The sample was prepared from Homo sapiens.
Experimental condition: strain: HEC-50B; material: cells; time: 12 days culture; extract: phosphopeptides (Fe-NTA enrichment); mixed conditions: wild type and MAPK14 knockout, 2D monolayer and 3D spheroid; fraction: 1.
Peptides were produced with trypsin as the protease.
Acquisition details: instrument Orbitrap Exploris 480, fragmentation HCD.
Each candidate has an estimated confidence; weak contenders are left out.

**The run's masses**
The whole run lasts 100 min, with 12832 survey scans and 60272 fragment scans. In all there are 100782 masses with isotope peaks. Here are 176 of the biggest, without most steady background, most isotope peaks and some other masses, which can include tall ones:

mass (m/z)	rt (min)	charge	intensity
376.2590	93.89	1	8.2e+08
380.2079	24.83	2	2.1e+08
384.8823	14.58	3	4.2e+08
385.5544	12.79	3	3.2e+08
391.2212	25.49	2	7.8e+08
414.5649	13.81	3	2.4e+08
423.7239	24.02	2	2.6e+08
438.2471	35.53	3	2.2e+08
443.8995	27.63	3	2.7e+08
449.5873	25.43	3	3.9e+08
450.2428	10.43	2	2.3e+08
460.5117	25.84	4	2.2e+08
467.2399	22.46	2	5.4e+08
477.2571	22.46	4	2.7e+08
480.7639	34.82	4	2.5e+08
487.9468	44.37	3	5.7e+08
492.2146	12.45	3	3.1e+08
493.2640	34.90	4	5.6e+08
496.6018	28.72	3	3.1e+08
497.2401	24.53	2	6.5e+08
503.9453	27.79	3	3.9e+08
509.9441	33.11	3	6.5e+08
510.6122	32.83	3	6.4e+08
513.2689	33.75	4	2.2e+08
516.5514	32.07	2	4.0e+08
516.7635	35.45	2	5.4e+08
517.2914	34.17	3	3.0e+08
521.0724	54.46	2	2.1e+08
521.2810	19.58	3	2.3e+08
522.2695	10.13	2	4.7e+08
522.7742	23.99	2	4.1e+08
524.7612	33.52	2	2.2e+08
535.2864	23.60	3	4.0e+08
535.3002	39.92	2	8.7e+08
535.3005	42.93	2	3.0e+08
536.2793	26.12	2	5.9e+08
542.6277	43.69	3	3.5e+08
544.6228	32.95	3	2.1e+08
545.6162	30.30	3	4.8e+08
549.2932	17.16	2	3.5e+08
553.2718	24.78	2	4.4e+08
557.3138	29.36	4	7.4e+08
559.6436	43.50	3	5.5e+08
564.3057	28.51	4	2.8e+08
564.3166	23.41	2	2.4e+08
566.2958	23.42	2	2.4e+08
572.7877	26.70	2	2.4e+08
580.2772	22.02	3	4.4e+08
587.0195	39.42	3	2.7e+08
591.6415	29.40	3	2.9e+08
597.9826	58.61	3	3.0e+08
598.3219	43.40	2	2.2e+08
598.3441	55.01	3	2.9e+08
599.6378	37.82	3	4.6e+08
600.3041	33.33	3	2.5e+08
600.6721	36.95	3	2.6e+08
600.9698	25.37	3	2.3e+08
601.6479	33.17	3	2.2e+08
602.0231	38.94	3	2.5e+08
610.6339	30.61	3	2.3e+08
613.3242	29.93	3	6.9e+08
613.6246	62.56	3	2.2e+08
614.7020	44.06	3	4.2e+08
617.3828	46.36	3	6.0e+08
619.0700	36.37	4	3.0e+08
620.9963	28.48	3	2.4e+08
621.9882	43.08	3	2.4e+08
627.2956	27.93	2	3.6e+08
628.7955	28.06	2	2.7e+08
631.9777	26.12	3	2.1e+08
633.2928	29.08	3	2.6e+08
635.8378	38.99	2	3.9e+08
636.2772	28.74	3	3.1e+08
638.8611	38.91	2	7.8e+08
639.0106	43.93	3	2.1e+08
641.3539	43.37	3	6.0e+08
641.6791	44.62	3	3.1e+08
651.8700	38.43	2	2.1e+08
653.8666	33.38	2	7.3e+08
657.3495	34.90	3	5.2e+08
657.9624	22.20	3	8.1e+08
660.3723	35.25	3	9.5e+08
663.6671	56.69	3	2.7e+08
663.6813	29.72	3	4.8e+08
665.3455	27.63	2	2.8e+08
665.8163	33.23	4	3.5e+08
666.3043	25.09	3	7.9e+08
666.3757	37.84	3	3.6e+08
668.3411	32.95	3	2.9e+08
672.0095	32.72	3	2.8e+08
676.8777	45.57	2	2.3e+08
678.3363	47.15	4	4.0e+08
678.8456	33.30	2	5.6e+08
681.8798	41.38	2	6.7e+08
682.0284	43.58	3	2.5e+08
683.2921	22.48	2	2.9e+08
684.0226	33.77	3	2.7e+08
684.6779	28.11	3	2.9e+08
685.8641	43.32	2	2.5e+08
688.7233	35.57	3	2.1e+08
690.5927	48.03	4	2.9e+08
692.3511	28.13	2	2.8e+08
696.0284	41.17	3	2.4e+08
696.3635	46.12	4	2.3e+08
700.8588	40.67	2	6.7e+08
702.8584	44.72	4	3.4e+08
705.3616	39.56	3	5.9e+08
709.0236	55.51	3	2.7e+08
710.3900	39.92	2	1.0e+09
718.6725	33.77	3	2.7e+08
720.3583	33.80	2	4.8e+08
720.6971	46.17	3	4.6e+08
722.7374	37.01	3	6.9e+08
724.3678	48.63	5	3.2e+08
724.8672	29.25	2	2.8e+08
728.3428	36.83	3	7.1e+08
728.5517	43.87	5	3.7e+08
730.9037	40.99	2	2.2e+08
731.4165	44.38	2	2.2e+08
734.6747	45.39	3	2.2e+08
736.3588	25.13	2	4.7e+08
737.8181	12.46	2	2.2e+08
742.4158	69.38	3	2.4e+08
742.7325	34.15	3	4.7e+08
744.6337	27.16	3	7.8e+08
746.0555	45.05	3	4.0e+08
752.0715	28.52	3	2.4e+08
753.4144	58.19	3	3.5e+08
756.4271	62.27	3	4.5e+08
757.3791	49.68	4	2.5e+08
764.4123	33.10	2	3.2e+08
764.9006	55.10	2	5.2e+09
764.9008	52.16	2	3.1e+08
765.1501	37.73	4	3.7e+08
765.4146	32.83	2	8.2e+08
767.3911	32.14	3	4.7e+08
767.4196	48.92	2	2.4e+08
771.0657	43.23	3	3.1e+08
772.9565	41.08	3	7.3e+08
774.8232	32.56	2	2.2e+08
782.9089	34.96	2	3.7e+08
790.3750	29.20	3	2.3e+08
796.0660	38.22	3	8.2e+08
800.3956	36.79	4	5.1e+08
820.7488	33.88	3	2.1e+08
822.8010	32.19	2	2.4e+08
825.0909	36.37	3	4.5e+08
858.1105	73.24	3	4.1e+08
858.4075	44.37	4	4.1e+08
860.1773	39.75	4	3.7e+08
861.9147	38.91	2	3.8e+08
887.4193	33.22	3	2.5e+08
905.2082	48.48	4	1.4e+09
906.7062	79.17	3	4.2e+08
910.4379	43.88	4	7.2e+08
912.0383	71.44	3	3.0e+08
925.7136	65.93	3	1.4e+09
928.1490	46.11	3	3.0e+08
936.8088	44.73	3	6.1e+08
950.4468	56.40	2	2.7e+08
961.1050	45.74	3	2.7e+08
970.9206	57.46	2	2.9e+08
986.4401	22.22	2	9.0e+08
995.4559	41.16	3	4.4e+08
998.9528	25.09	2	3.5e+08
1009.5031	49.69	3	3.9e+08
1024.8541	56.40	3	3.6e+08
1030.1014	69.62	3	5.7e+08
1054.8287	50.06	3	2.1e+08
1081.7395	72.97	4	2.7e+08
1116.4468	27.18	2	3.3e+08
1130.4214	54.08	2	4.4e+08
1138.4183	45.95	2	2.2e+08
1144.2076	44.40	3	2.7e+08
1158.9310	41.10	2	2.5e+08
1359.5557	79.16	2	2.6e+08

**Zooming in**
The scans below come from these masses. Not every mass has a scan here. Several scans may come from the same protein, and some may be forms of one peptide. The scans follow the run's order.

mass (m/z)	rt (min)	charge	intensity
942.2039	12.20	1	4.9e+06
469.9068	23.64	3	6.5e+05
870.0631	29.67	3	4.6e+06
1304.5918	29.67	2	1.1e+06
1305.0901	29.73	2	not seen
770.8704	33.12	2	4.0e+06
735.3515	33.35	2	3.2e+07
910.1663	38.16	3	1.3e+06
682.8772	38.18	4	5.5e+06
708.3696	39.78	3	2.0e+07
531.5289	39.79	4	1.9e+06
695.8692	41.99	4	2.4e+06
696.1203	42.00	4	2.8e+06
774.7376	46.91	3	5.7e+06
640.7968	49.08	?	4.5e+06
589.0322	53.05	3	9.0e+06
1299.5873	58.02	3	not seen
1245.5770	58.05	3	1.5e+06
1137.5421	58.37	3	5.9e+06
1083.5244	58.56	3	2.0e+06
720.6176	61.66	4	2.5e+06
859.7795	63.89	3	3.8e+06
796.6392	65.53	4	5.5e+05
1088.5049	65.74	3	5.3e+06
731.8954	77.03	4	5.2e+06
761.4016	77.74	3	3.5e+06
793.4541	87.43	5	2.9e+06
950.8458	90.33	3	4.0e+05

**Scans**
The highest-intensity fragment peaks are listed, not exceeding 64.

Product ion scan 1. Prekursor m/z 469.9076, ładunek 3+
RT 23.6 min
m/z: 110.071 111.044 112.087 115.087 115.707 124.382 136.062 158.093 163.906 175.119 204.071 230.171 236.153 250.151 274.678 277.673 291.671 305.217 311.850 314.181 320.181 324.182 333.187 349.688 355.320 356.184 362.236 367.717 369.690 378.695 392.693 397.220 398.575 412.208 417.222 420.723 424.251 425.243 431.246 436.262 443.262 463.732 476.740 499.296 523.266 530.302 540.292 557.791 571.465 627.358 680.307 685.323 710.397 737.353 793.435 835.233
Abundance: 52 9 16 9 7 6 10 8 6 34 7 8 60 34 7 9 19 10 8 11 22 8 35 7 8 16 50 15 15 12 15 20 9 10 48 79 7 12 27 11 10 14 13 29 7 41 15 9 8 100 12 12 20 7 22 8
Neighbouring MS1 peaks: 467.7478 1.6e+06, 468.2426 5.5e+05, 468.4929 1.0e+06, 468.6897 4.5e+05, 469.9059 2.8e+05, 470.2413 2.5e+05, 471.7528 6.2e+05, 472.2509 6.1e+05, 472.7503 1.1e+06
Candidate: (+304.21)-GHTT(+79.97)PIGNAR
Match probability: 55%
Not ruled out: (+304.21)-GHT(+79.97)TPIGNAR [45%]
These differ only in where the modification sits.
Protein: Phosphatase and actin regulator 4 (PHACTR4, Q8IZ21)
Marked peaks (top candidate):
  175.119 y1
  417.222 y4
  530.302 y5
  627.358 y6
  314.181 y6²⁺
  362.236 b1
  499.296 b2
  250.151 b2²⁺
  158.093 y1-NH3
  710.397 y7-H3PO4
  291.671 b3-H2O²⁺
  110.071 H immonium
  112.087 R-NH3 immonium
  305.217 cleaved tag

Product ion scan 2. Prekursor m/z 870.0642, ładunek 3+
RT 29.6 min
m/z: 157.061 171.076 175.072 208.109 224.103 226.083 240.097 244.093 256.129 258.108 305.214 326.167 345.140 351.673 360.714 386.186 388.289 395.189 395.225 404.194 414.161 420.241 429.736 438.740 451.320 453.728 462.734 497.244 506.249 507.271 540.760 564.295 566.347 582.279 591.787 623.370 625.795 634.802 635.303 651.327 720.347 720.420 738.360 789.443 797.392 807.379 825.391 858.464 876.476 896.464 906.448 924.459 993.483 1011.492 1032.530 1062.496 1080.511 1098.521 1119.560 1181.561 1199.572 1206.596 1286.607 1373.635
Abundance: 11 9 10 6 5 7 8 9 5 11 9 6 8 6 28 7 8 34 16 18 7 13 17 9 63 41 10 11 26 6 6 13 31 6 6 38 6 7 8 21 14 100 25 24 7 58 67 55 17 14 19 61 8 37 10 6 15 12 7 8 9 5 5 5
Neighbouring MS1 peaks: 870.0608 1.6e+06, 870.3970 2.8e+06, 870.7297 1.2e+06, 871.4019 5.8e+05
Candidate: (+304.21)-DSGSSSVSSTSSSSSSS(+79.97)PGDK(+304.21)
Match probability: 98%
Protein: Zinc finger protein 703 (ZNF703, Q9H7S9)
Marked peaks:
  451.320 y1
  566.347 y2
  623.370 y3
  720.420 y4
  360.714 y4²⁺
  420.241 b1
  507.271 b2
  564.295 b3
  651.327 b4
  738.360 b5
  825.391 b6
  924.459 b7
  1011.492 b8
  1098.521 b9
  1199.572 b10
  1286.607 b11
  1373.635 b12
  789.443 y5-H3PO4
  395.225 y5-H3PO4²⁺
  876.476 y6-H3PO4
  438.740 y6-H3PO4²⁺
  720.347 b5-H2O
  807.379 b6-H2O
  906.448 b7-H2O
  993.483 b8-H2O
  1080.511 b9-H2O
  1181.561 b10-H2O
  797.392 a6
  896.464 a7
  157.061 internal-SS-H2O
  175.072 internal-SS
  305.214 cleaved tag

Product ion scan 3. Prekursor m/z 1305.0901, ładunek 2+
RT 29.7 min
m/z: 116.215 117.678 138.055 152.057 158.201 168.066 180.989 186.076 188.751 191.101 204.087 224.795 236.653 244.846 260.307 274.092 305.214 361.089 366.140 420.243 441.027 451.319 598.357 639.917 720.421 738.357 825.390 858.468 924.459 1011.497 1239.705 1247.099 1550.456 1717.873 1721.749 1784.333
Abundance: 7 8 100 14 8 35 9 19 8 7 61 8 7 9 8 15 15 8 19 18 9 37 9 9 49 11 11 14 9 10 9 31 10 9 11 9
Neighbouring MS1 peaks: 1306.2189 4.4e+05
Candidate: (+304.21)-DSGSSSVSSTSSSSSSS(+79.97)PGDK(+304.21) selected as M+1
Match probability: 55%
Not ruled out: (+304.21)-DSGSSSVSSTSSSS(+79.97)SSSPGDK(+304.21) selected as M+1 [5%]; (+304.21)-DSGSSSVSSTSSSSS(+79.97)SSPGDK(+304.21) selected as M+1 [5%]; (+304.21)-DSGSSSVSSTSSSSSS(+79.97)SPGDK(+304.21) selected as M+1 [5%]; other [30%]
These differ only in where the modification sits.
Protein: Zinc finger protein 703 (ZNF703, Q9H7S9), if the peptide is right
Marked peaks (top candidate):
  451.319 y1
  720.421 y4
  420.243 b1
  738.357 b5
  825.390 b6
  924.459 b7
  1011.497 b8
  1721.749 b16
  305.214 cleaved tag

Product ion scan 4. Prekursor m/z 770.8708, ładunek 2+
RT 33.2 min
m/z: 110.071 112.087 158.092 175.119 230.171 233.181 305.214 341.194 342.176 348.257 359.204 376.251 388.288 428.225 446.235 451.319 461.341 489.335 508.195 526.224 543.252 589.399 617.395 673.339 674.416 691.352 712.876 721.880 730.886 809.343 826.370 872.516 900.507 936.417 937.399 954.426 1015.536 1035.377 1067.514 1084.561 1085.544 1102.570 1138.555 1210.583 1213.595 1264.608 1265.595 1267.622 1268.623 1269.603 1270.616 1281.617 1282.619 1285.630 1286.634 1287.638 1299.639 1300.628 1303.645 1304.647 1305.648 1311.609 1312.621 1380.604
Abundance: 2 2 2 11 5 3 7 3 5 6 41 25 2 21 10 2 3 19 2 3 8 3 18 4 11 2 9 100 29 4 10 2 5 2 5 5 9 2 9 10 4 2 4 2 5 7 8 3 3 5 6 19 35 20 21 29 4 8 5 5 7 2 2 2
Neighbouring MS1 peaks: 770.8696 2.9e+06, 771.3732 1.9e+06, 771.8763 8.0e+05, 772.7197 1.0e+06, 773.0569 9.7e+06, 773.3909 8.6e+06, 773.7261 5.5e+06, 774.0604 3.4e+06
Candidate: (+304.21)-AIQGPEDS(+79.97)PSR
Match probability: 98%
Protein: Myeloid leukemia factor 2 (MLF2, Q15773)
Marked peaks:
  175.119 y1
  359.204 y3
  376.251 b1
  489.335 b2
  617.395 b3
  674.416 b4
  900.507 b6
  1015.536 b7
  158.092 y1-NH3
  341.194 y3-H2O
  342.176 y3-NH3
  428.225 y4-H3PO4
  508.195 y4-H2O
  543.252 y5-H3PO4
  826.370 y8-H3PO4
  954.426 y9-H3PO4
  1035.377 y9-NH3
  1067.514 y10-H3PO4
  1084.561 b8-H3PO4
  348.257 a1
  461.341 a2
  589.399 a3
  872.516 a6
  721.880 prec-H3PO4²⁺
  112.087 R-NH3 immonium
  305.214 cleaved tag

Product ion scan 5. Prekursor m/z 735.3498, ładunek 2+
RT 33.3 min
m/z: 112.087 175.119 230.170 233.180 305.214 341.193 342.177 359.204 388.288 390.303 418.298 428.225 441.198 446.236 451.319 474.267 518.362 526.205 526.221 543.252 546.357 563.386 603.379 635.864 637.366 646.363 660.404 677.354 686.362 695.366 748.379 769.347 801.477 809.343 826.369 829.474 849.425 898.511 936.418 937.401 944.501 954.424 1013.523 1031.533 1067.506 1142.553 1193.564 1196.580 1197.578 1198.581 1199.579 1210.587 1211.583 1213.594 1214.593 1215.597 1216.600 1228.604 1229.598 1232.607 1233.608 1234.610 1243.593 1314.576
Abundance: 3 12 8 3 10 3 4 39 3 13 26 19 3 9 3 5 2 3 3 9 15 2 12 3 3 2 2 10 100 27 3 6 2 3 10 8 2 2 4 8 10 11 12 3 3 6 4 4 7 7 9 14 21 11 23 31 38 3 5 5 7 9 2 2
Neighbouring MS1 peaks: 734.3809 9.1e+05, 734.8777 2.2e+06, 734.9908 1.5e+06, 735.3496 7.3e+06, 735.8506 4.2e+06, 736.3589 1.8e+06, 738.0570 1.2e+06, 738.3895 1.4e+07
Relative to scan 4, this peptide measures about 71.04 Da lighter. The peaks in common include scan 4's y1 and y3. Moved by the same mass: that scan's b2 to 418.298 (b1 here), b3 to 546.357 (b2 here), b4 to 603.379 (b3 here), b6 to 829.474 (b5 here), b7 to 944.501 (b6 here).
Candidate: (+304.21)-IQGPEDS(+79.97)PSR
Match probability: 99%
Protein: Myeloid leukemia factor 2 (MLF2, Q15773)
Marked peaks:
  175.119 y1
  359.204 y3
  526.205 y4
  418.298 b1
  546.357 b2
  603.379 b3
  829.474 b5
  944.501 b6
  341.193 y3-H2O
  342.177 y3-NH3
  428.225 y4-H3PO4
  543.252 y5-H3PO4
  769.347 y7-H3PO4
  826.369 y8-H3PO4
  954.424 y9-H3PO4
  1013.523 b7-H3PO4
  390.303 a1
  518.362 a2
  801.477 a5
  686.362 prec-H3PO4²⁺
  112.087 R-NH3 immonium
  305.214 cleaved tag

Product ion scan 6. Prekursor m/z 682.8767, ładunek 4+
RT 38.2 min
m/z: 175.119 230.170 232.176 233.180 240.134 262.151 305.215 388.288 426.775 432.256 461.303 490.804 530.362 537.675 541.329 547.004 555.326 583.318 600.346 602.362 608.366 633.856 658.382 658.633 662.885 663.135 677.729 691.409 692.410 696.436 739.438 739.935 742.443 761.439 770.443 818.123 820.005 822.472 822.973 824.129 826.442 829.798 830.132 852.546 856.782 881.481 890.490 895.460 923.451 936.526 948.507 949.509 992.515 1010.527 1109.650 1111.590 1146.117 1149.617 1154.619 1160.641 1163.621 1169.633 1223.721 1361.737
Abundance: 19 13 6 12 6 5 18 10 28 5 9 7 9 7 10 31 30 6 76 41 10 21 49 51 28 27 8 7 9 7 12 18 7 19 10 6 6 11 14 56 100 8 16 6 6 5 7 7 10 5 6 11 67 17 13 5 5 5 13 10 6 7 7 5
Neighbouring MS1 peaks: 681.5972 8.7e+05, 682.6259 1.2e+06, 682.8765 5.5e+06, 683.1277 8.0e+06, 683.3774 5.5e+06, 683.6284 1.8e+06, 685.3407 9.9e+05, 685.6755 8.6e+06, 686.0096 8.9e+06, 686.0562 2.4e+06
Candidate: (+304.21)-K(+304.21)DQEPK(+304.21)PS(+79.97)PEPAAVSR
Match probability: 99%
Protein: Zinc finger protein 703 (ZNF703, Q9H7S9)
Marked peaks:
  175.119 y1
  262.151 y2
  432.256 y4
  600.346 y6
  826.442 y8
  852.546 b2
  426.775 b2²⁺
  490.804 b3²⁺
  1109.650 b4
  555.326 b4²⁺
  820.005 b6²⁺
  547.004 b6³⁺
  583.318 y6-NH3
  895.460 y9-H3PO4
  992.515 y10-H3PO4
  761.439 y12-H3PO4²⁺
  658.382 prec-H3PO4⁴⁺
  240.134 internal-PAA
  530.362 internal-PK(+304.21)
  305.215 cleaved tag
  658.633 prec-H3PO4⁴⁺ M+1

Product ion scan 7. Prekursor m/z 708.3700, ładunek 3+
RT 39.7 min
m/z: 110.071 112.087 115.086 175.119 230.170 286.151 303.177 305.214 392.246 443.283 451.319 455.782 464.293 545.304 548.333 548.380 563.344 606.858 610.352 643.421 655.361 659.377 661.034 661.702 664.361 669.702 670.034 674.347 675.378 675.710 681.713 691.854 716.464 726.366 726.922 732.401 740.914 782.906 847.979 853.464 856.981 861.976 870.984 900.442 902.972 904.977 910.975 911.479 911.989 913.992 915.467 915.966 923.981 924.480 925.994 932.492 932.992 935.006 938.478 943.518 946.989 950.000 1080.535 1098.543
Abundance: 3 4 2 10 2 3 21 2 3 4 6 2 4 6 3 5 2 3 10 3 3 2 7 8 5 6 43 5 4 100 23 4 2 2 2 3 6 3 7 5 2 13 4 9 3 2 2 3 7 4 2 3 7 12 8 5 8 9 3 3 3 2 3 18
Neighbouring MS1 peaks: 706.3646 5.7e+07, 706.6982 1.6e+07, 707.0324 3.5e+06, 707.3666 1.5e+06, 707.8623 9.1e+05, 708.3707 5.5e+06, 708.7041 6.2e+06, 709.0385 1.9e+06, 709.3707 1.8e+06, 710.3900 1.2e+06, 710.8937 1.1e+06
Candidate: (+304.21)-RLS(+79.97)QRPTPEELEQR
Match probability: 99%
Protein: Phosphatase and actin regulator 4 (PHACTR4, Q8IZ21)
Marked peaks:
  175.119 y1
  303.177 y2
  545.304 y4
  674.347 y5
  900.442 y7
  1098.543 y9
  691.854 y11²⁺
  286.151 y2-NH3
  1080.535 y9-H2O
  726.366 y12-H3PO4²⁺
  782.906 y13-H3PO4²⁺
  643.421 b3-H3PO4
  464.293 b5-H3PO4²⁺
  563.344 b7-H3PO4²⁺
  740.914 b10-H3PO4²⁺
  861.976 b12-H3PO4²⁺
  675.710 prec-H3PO4³⁺
  112.087 R-NH3 immonium
  305.214 cleaved tag

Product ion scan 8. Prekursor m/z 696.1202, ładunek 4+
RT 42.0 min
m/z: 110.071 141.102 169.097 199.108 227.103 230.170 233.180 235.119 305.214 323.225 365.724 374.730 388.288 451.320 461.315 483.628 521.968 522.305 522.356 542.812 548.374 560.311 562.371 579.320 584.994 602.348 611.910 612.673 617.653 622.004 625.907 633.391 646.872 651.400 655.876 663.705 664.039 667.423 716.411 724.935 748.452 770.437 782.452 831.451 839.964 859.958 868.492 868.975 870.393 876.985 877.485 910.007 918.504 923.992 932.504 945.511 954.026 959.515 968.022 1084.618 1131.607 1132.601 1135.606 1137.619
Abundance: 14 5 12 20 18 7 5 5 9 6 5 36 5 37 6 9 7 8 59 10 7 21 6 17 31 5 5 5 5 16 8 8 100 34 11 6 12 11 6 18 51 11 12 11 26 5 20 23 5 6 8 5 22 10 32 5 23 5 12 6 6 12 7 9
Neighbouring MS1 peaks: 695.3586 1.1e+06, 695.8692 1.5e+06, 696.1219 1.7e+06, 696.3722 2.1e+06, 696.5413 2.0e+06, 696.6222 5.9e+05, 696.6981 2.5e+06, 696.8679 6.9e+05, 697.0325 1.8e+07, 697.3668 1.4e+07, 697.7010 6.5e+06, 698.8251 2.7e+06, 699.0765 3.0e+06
Candidate: (+304.21)-RPLRPQVVT(+79.97)DDDGQAPEAK(+304.21) selected as M+1
Match probability: 99%
Protein: Adipocyte plasma membrane-associated protein (APMAP, Q9HDC9)
Marked peaks:
  451.320 y1
  522.356 y2
  651.400 y3
  748.452 y4
  374.730 y4²⁺
  461.315 b1
  625.907 b8²⁺
  716.411 b9²⁺
  633.391 y3-H2O
  365.724 y4-H2O²⁺
  667.423 b9-H3PO4²⁺
  724.935 b10-H3PO4²⁺
  782.452 b11-H3PO4²⁺
  839.964 b12-H3PO4²⁺
  932.504 b14-H3PO4²⁺
  968.022 b15-H3PO4²⁺
  141.102 internal-AP-CO
  169.097 internal-AP
  199.108 internal-PE-CO
  227.103 internal-PE
  305.214 cleaved tag

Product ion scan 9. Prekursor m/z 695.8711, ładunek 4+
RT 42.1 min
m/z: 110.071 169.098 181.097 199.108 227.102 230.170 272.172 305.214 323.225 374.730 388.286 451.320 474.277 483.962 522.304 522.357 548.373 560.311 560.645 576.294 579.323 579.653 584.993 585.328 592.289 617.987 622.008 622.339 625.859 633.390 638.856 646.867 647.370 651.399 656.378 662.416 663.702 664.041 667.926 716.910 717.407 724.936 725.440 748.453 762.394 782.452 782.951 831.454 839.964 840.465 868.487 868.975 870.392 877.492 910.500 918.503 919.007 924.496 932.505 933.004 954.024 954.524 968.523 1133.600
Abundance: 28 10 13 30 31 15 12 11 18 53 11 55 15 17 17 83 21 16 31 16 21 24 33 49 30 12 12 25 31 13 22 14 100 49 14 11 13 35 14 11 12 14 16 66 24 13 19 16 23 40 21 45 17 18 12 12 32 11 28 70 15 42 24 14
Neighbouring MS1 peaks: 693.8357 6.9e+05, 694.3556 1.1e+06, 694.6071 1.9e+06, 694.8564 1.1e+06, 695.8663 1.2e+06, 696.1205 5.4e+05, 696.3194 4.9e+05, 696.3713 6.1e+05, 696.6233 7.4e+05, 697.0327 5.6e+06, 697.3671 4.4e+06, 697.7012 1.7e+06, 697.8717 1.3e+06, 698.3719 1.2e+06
Candidate: (+304.21)-RPLRPQVVT(+79.97)DDDGQAPEAK(+304.21)
Match probability: 99%
Protein: Adipocyte plasma membrane-associated protein (APMAP, Q9HDC9)
Marked peaks:
  451.320 y1
  522.357 y2
  651.399 y3
  748.453 y4
  374.730 y4²⁺
  474.277 y6²⁺
  633.390 y3-H2O
  724.936 b10-H3PO4²⁺
  782.452 b11-H3PO4²⁺
  839.964 b12-H3PO4²⁺
  932.505 b14-H3PO4²⁺
  305.214 cleaved tag
  725.440 b10-H3PO4²⁺ M+1
  782.951 b11-H3PO4²⁺ M+1
  840.465 b12-H3PO4²⁺ M+1

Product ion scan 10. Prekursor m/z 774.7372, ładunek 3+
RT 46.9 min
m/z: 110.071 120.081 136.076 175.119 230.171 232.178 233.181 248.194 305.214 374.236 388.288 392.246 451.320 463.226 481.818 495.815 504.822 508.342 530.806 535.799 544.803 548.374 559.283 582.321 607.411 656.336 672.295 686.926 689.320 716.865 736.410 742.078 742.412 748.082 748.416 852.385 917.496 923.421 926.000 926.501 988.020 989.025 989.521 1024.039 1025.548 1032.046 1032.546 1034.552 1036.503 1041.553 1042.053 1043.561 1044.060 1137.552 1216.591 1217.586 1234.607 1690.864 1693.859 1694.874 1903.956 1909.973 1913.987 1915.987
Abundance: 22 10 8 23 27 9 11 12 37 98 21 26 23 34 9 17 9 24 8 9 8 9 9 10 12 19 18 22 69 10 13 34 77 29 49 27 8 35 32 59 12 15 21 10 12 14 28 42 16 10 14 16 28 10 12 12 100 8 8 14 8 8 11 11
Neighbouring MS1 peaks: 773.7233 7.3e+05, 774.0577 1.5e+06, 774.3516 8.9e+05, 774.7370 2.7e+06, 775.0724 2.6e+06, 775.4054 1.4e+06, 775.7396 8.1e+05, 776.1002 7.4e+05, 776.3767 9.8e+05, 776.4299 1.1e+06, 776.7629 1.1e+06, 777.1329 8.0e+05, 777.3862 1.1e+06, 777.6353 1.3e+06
Candidate: (+304.21)-S(+79.97)PSK(+304.21)PTLAYPESNSR
Match probability: 90%
Not ruled out: (+304.21)-SPS(+79.97)K(+304.21)PTLAYPESNSR [5%]
These differ only in where the modification sits.
Protein: Centrosomal protein of 57 kDa (CEP57, Q86XR8)
Marked peaks (top candidate):
  175.119 y1
  463.226 y4
  689.320 y6
  852.385 y7
  923.421 y8
  1036.503 y9
  1137.552 y10
  1234.607 y11
  926.000 y14²⁺
  544.803 b4²⁺
  672.295 y6-NH3
  1216.591 y11-H2O
  1217.586 y11-NH3
  495.815 b4-H3PO4²⁺
  535.799 b4-H2O²⁺
  686.926 b8-H3PO4²⁺
  742.078 prec-H3PO4³⁺
  136.076 Y immonium
  305.214 cleaved tag
  742.412 prec-H3PO4³⁺ M+1
  926.501 y14²⁺ M+1

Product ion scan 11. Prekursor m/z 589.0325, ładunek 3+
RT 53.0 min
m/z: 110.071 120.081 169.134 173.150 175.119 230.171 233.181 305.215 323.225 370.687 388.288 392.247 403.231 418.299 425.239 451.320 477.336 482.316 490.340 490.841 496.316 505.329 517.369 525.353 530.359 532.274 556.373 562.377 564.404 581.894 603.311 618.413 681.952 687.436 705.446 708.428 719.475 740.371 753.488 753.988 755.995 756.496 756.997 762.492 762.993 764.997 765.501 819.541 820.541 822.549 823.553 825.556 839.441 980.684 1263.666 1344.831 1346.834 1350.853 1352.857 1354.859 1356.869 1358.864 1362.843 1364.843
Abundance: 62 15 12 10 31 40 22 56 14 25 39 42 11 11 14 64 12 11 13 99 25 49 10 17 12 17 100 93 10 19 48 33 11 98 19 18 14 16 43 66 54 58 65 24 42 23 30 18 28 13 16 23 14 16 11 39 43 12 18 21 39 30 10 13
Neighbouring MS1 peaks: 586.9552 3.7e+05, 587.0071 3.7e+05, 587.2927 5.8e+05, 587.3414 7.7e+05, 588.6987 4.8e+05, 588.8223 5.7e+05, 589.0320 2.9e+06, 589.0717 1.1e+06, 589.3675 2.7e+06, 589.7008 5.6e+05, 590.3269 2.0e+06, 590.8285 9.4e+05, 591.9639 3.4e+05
Candidate: (+304.21)-SLLS(+79.97)PK(+304.21)K(+304.21)
Match probability: 30%
Not ruled out: (+304.21)-LSLS(+79.97)PK(+304.21)K(+304.21) [20%]; other [50%]
The evidence is split between these peptides.
Protein: Sentrin-specific protease 1 (SENP1, Q9P0U3), if the peptide is right
Marked peaks (top candidate):
  451.320 y1
  980.684 y3
  490.841 y3²⁺
  687.436 y6²⁺
  392.247 b1
  505.329 b2
  618.413 b3
  525.353 y4-H3PO4²⁺
  581.894 y5-H3PO4²⁺
  477.336 a2
  556.373 prec-H3PO4³⁺
  305.215 cleaved tag

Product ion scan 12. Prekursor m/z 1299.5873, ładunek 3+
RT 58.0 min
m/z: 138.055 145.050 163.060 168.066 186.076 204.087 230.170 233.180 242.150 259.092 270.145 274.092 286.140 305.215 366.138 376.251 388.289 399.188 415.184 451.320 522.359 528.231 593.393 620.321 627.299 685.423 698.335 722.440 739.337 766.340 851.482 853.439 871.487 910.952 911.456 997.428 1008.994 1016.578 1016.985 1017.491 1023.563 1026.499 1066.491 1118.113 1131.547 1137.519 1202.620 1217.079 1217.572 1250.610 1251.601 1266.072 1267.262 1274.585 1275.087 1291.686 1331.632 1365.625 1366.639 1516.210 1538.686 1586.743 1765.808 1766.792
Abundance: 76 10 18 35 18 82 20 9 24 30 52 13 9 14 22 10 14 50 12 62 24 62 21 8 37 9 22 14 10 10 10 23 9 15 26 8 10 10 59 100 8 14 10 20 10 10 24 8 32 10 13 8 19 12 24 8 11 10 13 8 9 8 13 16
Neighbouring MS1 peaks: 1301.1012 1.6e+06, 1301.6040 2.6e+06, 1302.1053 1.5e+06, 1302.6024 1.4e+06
Candidate: (+304.21)-AGPNGTLFVADAYK(+304.21), glycosylated (about 1865 Da of glycan, composition uncertain)
Match probability: 90%
Protein: Adipocyte plasma membrane-associated protein (APMAP, Q9HDC9)
Marked peaks:
  451.320 y1
  685.423 y3
  871.487 y5
  376.251 b1
  138.055 HexNAc fragment oxonium
  168.066 HexNAc-2H2O oxonium
  186.076 HexNAc-H2O oxonium
  204.087 HexNAc oxonium
  366.138 HexHexNAc oxonium
  1016.578 Y0²⁺
  1118.113 Y1²⁺
  286.140 internal-VAD
  305.215 cleaved tag

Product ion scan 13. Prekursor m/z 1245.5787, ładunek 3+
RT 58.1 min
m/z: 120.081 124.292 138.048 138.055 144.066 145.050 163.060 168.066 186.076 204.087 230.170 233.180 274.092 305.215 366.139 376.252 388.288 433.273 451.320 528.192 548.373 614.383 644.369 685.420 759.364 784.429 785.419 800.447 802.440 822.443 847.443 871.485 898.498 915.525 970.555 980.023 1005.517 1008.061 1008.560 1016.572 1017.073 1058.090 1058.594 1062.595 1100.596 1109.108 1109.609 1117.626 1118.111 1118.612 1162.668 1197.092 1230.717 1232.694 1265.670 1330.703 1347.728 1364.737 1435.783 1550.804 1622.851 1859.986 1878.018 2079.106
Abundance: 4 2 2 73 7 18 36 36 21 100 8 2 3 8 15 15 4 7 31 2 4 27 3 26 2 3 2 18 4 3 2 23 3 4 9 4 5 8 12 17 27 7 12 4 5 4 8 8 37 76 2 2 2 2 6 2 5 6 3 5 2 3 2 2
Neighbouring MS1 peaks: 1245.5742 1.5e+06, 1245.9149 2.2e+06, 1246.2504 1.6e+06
Candidate: (+304.21)-AGPN(+1702.58)GTLFVADAYK(+304.21)
Match probability: 90%
Protein: Adipocyte plasma membrane-associated protein (APMAP, Q9HDC9)
Marked peaks:
  451.320 y1
  614.383 y2
  685.420 y3
  800.447 y4
  871.485 y5
  970.555 y6
  1117.626 y7
  1230.717 y8
  376.252 b1
  433.273 b2
  644.369 b4
  802.440 b6
  915.525 b7
  1062.595 b8
  1232.694 b10
  1347.728 b11
  1100.596 y7-NH3
  784.429 b6-H2O
  785.419 b6-NH3
  898.498 b7-NH3
  1330.703 b11-NH3
  138.055 HexNAc fragment oxonium
  144.066 HexNAc fragment oxonium
  168.066 HexNAc-2H2O oxonium
  186.076 HexNAc-H2O oxonium
  204.087 HexNAc oxonium
  366.139 HexHexNAc oxonium
  528.192 Hex2HexNAc oxonium
  1016.572 Y0²⁺
  1118.111 Y1²⁺
  120.081 F immonium
  305.215 cleaved tag
  1017.073 Y0²⁺ M+1
  1118.612 Y1²⁺ M+1

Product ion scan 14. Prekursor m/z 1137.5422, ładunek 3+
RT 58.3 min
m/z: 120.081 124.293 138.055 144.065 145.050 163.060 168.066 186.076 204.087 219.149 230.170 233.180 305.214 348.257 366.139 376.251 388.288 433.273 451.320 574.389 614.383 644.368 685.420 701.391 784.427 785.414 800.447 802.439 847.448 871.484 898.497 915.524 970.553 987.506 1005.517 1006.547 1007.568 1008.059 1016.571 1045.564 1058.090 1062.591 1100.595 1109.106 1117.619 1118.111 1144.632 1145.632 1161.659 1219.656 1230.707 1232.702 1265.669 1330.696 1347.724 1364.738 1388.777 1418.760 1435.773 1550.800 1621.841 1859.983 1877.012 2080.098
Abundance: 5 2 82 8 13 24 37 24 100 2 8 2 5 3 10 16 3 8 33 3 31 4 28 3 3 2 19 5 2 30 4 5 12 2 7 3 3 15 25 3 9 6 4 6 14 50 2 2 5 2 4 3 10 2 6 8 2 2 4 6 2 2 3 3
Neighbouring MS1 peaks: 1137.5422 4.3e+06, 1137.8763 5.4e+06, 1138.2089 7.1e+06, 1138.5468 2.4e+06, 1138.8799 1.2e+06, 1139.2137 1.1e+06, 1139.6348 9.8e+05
Candidate: (+304.21)-AGPN(+1378.48)GTLFVADAYK(+304.21)
Match probability: 90%
Protein: Adipocyte plasma membrane-associated protein (APMAP, Q9HDC9)
Marked peaks:
  451.320 y1
  614.383 y2
  685.420 y3
  800.447 y4
  871.484 y5
  970.553 y6
  1117.619 y7
  1230.707 y8
  1388.777 y10
  376.251 b1
  433.273 b2
  644.368 b4
  701.391 b5
  802.439 b6
  915.524 b7
  1062.591 b8
  1161.659 b9
  1232.702 b10
  1347.724 b11
  1418.760 b12
  1100.595 y7-NH3
  784.427 b6-H2O
  785.414 b6-NH3
  898.497 b7-NH3
  1045.564 b8-NH3
  1144.632 b9-NH3
  1330.696 b11-NH3
  348.257 a1
  138.055 HexNAc fragment oxonium
  144.065 HexNAc fragment oxonium
  168.066 HexNAc-2H2O oxonium
  186.076 HexNAc-H2O oxonium
  204.087 HexNAc oxonium
  366.139 HexHexNAc oxonium
  1016.571 Y0²⁺
  1118.111 Y1²⁺
  1219.656 Y2²⁺
  120.081 F immonium
  305.214 cleaved tag
  1145.632 b9-NH3 M+1

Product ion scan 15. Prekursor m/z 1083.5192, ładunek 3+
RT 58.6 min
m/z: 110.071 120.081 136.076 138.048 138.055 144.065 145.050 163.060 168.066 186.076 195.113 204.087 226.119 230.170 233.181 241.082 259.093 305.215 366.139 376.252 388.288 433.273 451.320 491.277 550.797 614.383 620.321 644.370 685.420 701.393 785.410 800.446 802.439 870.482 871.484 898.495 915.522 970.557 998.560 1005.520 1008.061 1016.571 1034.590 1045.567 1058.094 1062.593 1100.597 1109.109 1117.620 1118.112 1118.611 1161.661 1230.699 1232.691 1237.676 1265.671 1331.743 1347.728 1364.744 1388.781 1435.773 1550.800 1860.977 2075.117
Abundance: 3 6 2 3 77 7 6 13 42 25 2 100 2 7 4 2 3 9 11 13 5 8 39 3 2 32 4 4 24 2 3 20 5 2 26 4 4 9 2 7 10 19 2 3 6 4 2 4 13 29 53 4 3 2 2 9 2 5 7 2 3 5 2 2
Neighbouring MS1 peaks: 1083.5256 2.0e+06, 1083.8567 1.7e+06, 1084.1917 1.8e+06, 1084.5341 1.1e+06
Candidate: (+304.21)-AGPN(+1216.42)GTLFVADAYK(+304.21)
Match probability: 90%
Protein: Adipocyte plasma membrane-associated protein (APMAP, Q9HDC9)
Marked peaks:
  451.320 y1
  614.383 y2
  685.420 y3
  800.446 y4
  871.484 y5
  970.557 y6
  1117.620 y7
  1230.699 y8
  1331.743 y9
  1388.781 y10
  376.252 b1
  433.273 b2
  644.370 b4
  701.393 b5
  802.439 b6
  915.522 b7
  1062.593 b8
  1161.661 b9
  1232.691 b10
  1347.728 b11
  1100.597 y7-NH3
  550.797 y7-NH3²⁺
  785.410 b6-NH3
  898.495 b7-NH3
  1045.567 b8-NH3
  1034.590 a8
  138.055 HexNAc fragment oxonium
  144.065 HexNAc fragment oxonium
  168.066 HexNAc-2H2O oxonium
  186.076 HexNAc-H2O oxonium
  204.087 HexNAc oxonium
  366.139 HexHexNAc oxonium
  1016.571 Y0²⁺
  1118.112 Y1²⁺
  120.081 F immonium
  136.076 Y immonium
  305.215 cleaved tag
  1118.611 Y1²⁺ M+1

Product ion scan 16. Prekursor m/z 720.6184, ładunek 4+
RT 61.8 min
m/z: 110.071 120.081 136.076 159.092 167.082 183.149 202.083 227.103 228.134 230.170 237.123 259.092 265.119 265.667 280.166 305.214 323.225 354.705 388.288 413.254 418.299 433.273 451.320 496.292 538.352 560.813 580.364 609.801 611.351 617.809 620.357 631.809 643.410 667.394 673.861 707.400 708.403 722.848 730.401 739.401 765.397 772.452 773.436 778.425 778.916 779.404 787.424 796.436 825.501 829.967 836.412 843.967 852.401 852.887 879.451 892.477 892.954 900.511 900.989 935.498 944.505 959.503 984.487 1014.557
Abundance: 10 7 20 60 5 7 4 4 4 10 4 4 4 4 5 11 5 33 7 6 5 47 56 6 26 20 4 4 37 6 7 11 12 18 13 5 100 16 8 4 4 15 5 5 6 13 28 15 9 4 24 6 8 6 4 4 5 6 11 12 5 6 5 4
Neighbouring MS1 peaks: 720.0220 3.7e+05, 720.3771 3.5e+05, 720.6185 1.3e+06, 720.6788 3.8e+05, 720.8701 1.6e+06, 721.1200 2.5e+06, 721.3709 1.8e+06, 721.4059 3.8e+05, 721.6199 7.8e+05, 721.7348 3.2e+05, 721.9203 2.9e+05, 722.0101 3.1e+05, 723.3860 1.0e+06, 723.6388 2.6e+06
Candidate: (+304.21)-LNHRPS(+79.97)EPELNLNSWPC(+57.02)K(+304.21)
Match probability: 99%
Protein: Phosphatase and actin regulator 4 (PHACTR4, Q8IZ21)
Marked peaks:
  451.320 y1
  611.351 y2
  708.403 y3
  354.705 y3²⁺
  418.299 b1
  825.501 b4
  413.254 b4²⁺
  609.801 b7²⁺
  722.848 b9²⁺
  836.412 b11²⁺
  892.954 b12²⁺
  496.292 b6-H3PO4²⁺
  560.813 b7-H3PO4²⁺
  673.861 b9-H3PO4²⁺
  730.401 b10-H3PO4²⁺
  787.424 b11-H3PO4²⁺
  843.967 b12-H3PO4²⁺
  900.989 b13-H3PO4²⁺
  944.505 b14-H3PO4²⁺
  984.487 b14-H2O²⁺
  202.083 internal-NS
  227.103 internal-EP
  228.134 internal-LN
  110.071 H immonium
  159.092 W immonium
  305.214 cleaved tag

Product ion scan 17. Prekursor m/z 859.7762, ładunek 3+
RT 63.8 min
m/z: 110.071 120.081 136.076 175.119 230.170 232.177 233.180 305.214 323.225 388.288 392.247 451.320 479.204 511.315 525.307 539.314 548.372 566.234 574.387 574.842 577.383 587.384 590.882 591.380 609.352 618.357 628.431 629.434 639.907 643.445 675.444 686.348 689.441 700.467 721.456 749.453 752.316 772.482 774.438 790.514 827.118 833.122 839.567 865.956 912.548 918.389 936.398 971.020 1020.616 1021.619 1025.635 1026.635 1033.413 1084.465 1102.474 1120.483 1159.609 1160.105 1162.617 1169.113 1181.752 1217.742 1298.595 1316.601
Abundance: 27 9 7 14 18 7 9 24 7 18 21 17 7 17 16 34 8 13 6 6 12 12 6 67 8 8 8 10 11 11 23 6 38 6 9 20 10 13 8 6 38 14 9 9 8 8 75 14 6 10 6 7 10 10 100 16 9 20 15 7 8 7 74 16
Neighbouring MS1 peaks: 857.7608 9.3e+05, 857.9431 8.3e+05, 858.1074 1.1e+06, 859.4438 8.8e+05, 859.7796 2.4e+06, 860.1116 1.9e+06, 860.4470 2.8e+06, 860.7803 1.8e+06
Candidate: (+304.21)-SFPIK(+304.21)PVPS(+79.97)PSWSGSC(+57.02)R
Match probability: 99%
Protein: Sentrin-specific protease 1 (SENP1, Q9P0U3)
Marked peaks:
  175.119 y1
  479.204 y4
  566.234 y5
  752.316 y6
  936.398 y8
  392.247 b1
  539.314 b2
  749.453 b4
  1181.752 b5
  591.380 b5²⁺
  639.907 b6²⁺
  689.441 b7²⁺
  918.389 y8-H2O
  1102.474 y10-H3PO4
  1298.595 y12-H3PO4
  865.956 y13-H3PO4²⁺
  971.020 y15-H3PO4²⁺
  618.357 b3-H2O
  772.482 b9-H3PO4²⁺
  511.315 a2
  721.456 a4
  827.118 prec-H3PO4³⁺
  629.434 internal-K(+304.21)PV
  643.445 internal-PIK(+304.21)
  790.514 internal-FPIK(+304.21)
  839.567 internal-PIK(+304.21)PV
  120.081 F immonium
  305.214 cleaved tag

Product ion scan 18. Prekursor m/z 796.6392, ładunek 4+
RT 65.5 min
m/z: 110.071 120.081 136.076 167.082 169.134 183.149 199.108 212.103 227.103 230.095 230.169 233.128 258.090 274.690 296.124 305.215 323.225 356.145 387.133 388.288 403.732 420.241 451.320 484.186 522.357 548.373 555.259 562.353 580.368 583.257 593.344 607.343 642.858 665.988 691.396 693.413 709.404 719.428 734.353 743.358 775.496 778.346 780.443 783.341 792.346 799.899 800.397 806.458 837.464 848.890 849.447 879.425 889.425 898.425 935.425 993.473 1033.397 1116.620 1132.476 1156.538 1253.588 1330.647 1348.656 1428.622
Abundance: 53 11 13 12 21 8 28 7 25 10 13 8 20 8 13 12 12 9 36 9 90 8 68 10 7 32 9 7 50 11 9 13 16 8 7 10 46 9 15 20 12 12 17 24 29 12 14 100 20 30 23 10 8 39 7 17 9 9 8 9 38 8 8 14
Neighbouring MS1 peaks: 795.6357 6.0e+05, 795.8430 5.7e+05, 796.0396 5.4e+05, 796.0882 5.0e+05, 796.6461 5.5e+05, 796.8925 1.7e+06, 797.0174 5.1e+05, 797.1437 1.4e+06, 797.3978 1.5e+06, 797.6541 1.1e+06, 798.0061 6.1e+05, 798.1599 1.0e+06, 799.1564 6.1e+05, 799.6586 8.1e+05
Candidate: (+304.21)-TSSISGPLS(+79.97)PAYTGQVPYNYNQLEGR
Match probability: 70%
Not ruled out: (+304.21)-TSSISGPLSPAY(+79.97)TGQVPYNYNQLEGR [20%]
These differ only in where the modification sits.
Protein: Isoform 2 of Spectrin beta chain, non-erythrocytic 1 (SPTBN1, Q01082-3)
Marked peaks (top candidate):
  879.425 y7
  993.473 y8
  1156.538 y9
  1253.588 y10
  693.413 b4
  780.443 b5
  837.464 b6
  1116.620 b9-H3PO4
  136.076 Y immonium
  305.215 cleaved tag
Another precursor seems to contribute: (+304.21)-DT(+79.97)SSEEVNLSHIVPC(+57.02)EPVPEEK(+304.21), 4+, precursor 796.64. Ions: y1 451.320, y3 709.404, y4 806.458, b6 1033.397, b7 1132.476

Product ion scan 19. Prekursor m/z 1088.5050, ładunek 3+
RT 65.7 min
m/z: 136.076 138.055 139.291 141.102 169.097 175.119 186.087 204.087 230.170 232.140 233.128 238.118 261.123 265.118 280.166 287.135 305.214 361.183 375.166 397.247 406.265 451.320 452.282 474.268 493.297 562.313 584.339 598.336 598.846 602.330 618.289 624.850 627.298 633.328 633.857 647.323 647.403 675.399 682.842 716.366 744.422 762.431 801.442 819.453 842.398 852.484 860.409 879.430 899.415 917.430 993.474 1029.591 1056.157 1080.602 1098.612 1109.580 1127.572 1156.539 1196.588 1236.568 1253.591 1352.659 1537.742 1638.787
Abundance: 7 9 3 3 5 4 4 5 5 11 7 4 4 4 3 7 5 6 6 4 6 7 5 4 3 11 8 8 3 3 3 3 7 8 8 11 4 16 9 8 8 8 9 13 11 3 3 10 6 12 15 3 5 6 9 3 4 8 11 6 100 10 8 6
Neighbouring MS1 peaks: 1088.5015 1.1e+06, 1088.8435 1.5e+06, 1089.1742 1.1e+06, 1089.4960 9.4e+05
Candidate: (+304.21)-TSS(+79.97)ISGPLS(+79.97)PAYTGQVPYNYNQLEGR
Match probability: 90%
Not ruled out: (+304.21)-TS(+79.97)SISGPLS(+79.97)PAYTGQVPYNYNQLEGR [5%]
These differ only in where the modification sits.
Protein: Isoform 2 of Spectrin beta chain, non-erythrocytic 1 (SPTBN1, Q01082-3)
Marked peaks (top candidate):
  175.119 y1
  232.140 y2
  361.183 y3
  474.268 y4
  602.330 y5
  716.366 y6
  879.430 y7
  993.474 y8
  1156.539 y9
  1253.591 y10
  627.298 y10²⁺
  1352.659 y11
  1537.742 y13
  1638.787 y14
  406.265 b1
  493.297 b2
  860.409 b5
  917.430 b6
  1127.572 b8
  1236.568 y10-NH3
  618.289 y10-H2O²⁺
  562.313 b3-H3PO4
  675.399 b4-H3PO4
  762.431 b5-H3PO4
  842.398 b5-H2O
  819.453 b6-H3PO4
  899.415 b6-H2O
  1029.591 b8-H3PO4
  1196.588 b9-H3PO4
  141.102 internal-PA-CO
  169.097 internal-PA
  186.087 internal-GQ
  233.128 internal-PY-CO
  261.123 internal-PY
  265.118 internal-YT
  287.135 internal-TGQ
  375.166 internal-PYN
  136.076 Y immonium
  305.214 cleaved tag

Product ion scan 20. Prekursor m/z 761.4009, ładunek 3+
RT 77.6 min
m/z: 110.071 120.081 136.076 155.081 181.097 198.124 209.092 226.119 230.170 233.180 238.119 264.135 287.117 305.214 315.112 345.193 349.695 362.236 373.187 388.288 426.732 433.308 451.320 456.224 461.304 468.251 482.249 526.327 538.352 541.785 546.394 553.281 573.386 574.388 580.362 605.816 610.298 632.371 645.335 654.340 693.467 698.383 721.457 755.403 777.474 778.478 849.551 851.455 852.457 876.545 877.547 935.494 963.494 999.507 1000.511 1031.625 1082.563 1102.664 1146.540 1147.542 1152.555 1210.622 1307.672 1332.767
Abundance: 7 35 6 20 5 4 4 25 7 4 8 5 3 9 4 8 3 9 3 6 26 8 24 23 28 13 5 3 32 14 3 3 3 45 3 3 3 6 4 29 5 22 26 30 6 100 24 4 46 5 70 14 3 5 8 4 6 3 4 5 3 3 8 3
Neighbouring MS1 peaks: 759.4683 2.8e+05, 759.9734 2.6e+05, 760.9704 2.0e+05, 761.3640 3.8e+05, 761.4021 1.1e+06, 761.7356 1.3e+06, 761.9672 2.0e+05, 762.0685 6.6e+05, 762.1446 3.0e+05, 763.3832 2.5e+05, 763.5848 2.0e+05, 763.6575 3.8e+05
Candidate: (+304.21)-GVLFGVPGAFT(+79.97)PGC(+57.02)SK(+304.21)
Match probability: 99%
Protein: Peroxiredoxin-5, mitochondrial (PRDX5, P30044)
Marked peaks:
  451.320 y1
  538.352 y2
  698.383 y3
  349.695 y3²⁺
  755.403 y4
  852.457 y5
  426.732 y5²⁺
  362.236 b1
  461.304 b2
  574.388 b3
  721.457 b4
  778.478 b5
  877.547 b6
  1031.625 b8
  1102.664 b9
  935.494 y6-H3PO4
  468.251 y6-H3PO4²⁺
  1082.563 y7-H3PO4
  541.785 y7-H3PO4²⁺
  1210.622 y9-H3PO4
  605.816 y9-H3PO4²⁺
  1307.672 y10-H3PO4
  654.340 y10-H3PO4²⁺
  1332.767 b11-H3PO4
  433.308 a2
  546.394 a3
  849.551 a6
  155.081 internal-PG
  226.119 internal-PGA
  315.112 internal-PGC(+57.02)
  373.187 internal-PGAF
  120.081 F immonium
  305.214 cleaved tag

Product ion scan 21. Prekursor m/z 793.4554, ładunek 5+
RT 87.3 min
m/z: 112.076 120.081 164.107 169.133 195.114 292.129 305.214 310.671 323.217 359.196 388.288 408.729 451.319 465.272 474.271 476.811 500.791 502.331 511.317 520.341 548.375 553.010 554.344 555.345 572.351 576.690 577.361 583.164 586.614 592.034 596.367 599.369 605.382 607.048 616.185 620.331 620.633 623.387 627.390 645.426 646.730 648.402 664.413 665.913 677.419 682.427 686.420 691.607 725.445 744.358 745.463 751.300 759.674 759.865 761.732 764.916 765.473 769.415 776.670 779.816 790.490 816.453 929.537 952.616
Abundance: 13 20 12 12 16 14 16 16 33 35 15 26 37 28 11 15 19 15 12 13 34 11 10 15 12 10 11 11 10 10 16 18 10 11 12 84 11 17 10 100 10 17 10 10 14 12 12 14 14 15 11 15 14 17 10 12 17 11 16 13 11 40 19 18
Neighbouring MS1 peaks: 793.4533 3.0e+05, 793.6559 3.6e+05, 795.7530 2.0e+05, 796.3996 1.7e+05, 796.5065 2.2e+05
Candidate: (+304.21)-NSNPVIAELSQAINSGTLLSK(+304.21)PS(+79.97)PPLPPK(+304.21) selected as M+1
Match probability: 60%
Not ruled out: (+304.21)-NSNPVIAELSQAINS(+79.97)GTLLSK(+304.21)PSPPLPPK(+304.21) selected as M+1 [15%]; (+304.21)-NSNPVIAELSQAINSGTLLS(+79.97)K(+304.21)PSPPLPPK(+304.21) selected as M+1 [5%]; (+304.21)-NSNPVIAELSQAINSGT(+79.97)LLSK(+304.21)PSPPLPPK(+304.21) selected as M+1 [5%]; other [15%]
These differ only in where the modification sits.
Protein: Phosphatase and actin regulator 4 (PHACTR4, Q8IZ21)
Marked peaks (top candidate):
  451.319 y1
  548.375 y2
  645.426 y3
  323.217 y3²⁺
  952.616 y6
  476.811 y6²⁺
  620.331 b3
  816.453 b5
  929.537 b6
  511.317 y7-H3PO4²⁺
  305.214 cleaved tag

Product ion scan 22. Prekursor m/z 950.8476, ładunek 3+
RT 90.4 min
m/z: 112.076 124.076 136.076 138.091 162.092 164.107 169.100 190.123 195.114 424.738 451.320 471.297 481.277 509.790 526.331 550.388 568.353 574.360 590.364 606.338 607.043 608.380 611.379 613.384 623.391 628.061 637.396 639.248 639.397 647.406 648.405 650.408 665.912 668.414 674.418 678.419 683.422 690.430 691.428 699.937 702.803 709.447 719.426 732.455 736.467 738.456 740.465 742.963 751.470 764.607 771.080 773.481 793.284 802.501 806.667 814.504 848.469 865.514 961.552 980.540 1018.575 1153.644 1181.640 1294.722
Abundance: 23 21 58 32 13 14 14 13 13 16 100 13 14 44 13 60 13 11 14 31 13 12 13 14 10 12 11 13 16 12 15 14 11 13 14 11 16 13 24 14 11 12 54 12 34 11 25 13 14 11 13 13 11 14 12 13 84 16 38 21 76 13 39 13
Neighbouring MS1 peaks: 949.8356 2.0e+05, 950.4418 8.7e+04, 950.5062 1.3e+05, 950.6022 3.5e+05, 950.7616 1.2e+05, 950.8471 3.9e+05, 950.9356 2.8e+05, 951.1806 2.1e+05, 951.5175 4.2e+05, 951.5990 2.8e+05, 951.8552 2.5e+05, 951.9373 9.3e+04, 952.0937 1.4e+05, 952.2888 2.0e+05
Candidate: (+304.21)-ETAIELGYLTAEQFDEWVK(+304.21)
Match probability: 90%
Marked peaks:
  451.320 y1
  550.388 y2
  736.467 y3
  865.514 y4
  980.540 y5
  606.338 b3
  719.426 b4
  848.469 b5
  961.552 b6
  1018.575 b7
  1181.640 b8
  1294.722 b9
  691.428 a4
  1153.644 a8
  136.076 Y immonium

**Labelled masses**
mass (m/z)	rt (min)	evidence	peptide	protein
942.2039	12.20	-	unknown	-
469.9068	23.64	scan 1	(+304.21)-GHTT(+79.97)PIGNAR (site uncertain)	PHACTR4
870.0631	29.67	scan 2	(+304.21)-DSGSSSVSSTSSSSSSS(+79.97)PGDK(+304.21)	ZNF703
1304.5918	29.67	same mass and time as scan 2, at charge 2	(+304.21)-DSGSSSVSSTSSSSSSS(+79.97)PGDK(+304.21)	ZNF703
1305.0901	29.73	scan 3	(+304.21)-DSGSSSVSSTSSSSSSS(+79.97)PGDK(+304.21) selected as M+1 (uncertain)	ZNF703, if the peptide is right
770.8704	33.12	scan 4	(+304.21)-AIQGPEDS(+79.97)PSR	MLF2
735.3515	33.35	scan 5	(+304.21)-IQGPEDS(+79.97)PSR	MLF2
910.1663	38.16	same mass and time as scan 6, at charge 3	(+304.21)-K(+304.21)DQEPK(+304.21)PS(+79.97)PEPAAVSR	ZNF703
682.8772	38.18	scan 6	(+304.21)-K(+304.21)DQEPK(+304.21)PS(+79.97)PEPAAVSR	ZNF703
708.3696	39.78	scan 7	(+304.21)-RLS(+79.97)QRPTPEELEQR	PHACTR4
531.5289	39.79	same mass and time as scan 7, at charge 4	(+304.21)-RLS(+79.97)QRPTPEELEQR	PHACTR4
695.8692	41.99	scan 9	(+304.21)-RPLRPQVVT(+79.97)DDDGQAPEAK(+304.21)	APMAP
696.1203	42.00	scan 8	(+304.21)-RPLRPQVVT(+79.97)DDDGQAPEAK(+304.21) selected as M+1	APMAP
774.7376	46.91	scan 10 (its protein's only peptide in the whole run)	(+304.21)-S(+79.97)PSK(+304.21)PTLAYPESNSR (site uncertain)	CEP57 (rests on one peptide)
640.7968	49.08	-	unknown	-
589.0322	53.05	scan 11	(+304.21)-SLLS(+79.97)PK(+304.21)K(+304.21) (only a guess)	SENP1, if the peptide is right
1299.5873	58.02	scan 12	(+304.21)-AGPNGTLFVADAYK(+304.21) with an N-glycan of about 1865 Da, composition not settled	APMAP
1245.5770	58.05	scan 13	(+304.21)-AGPN(+1702.58)GTLFVADAYK(+304.21)	APMAP
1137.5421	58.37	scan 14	(+304.21)-AGPN(+1378.48)GTLFVADAYK(+304.21)	APMAP
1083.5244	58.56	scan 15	(+304.21)-AGPN(+1216.42)GTLFVADAYK(+304.21)	APMAP
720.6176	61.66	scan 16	(+304.21)-LNHRPS(+79.97)EPELNLNSWPC(+57.02)K(+304.21)	PHACTR4
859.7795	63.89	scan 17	(+304.21)-SFPIK(+304.21)PVPS(+79.97)PSWSGSC(+57.02)R	SENP1
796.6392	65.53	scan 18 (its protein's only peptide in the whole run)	(+304.21)-TSSISGPLS(+79.97)PAYTGQVPYNYNQLEGR (site uncertain)	SPTBN1 (rests on one peptide)
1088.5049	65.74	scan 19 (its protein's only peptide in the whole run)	(+304.21)-TSS(+79.97)ISGPLS(+79.97)PAYTGQVPYNYNQLEGR (site uncertain)	SPTBN1 (rests on one peptide)
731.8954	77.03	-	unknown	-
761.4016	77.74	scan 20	(+304.21)-GVLFGVPGAFT(+79.97)PGC(+57.02)SK(+304.21)	PRDX5
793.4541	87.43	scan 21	(+304.21)-NSNPVIAELSQAINSGTLLSK(+304.21)PS(+79.97)PPLPPK(+304.21) selected as M+1 (site uncertain)	PHACTR4
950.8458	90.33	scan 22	(+304.21)-ETAIELGYLTAEQFDEWVK(+304.21)	-

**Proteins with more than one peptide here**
- Scans 1, 7, 16 and 21: 4 peptides of Phosphatase and actin regulator 4 (PHACTR4, Q8IZ21). These scans cover residues 106-115, 269-297, 552-569 and 588-601 of its 702 residues.
- Scans 2 and 6: 2 peptides of Zinc finger protein 703 (ZNF703, Q9H7S9). These scans cover residues 169-189 and 245-260 of its 590 residues. Scan 3 may belong here too.
- Scans 4 and 5: 2 peptides of Myeloid leukemia factor 2 (MLF2, Q15773). These scans cover residues 231-241 of its 248 residues.
- Scans 8, 9, 12, 13, 14 and 15: 2 peptides of Adipocyte plasma membrane-associated protein (APMAP, Q9HDC9). These scans cover residues 11-29 and 157-170 of its 416 residues.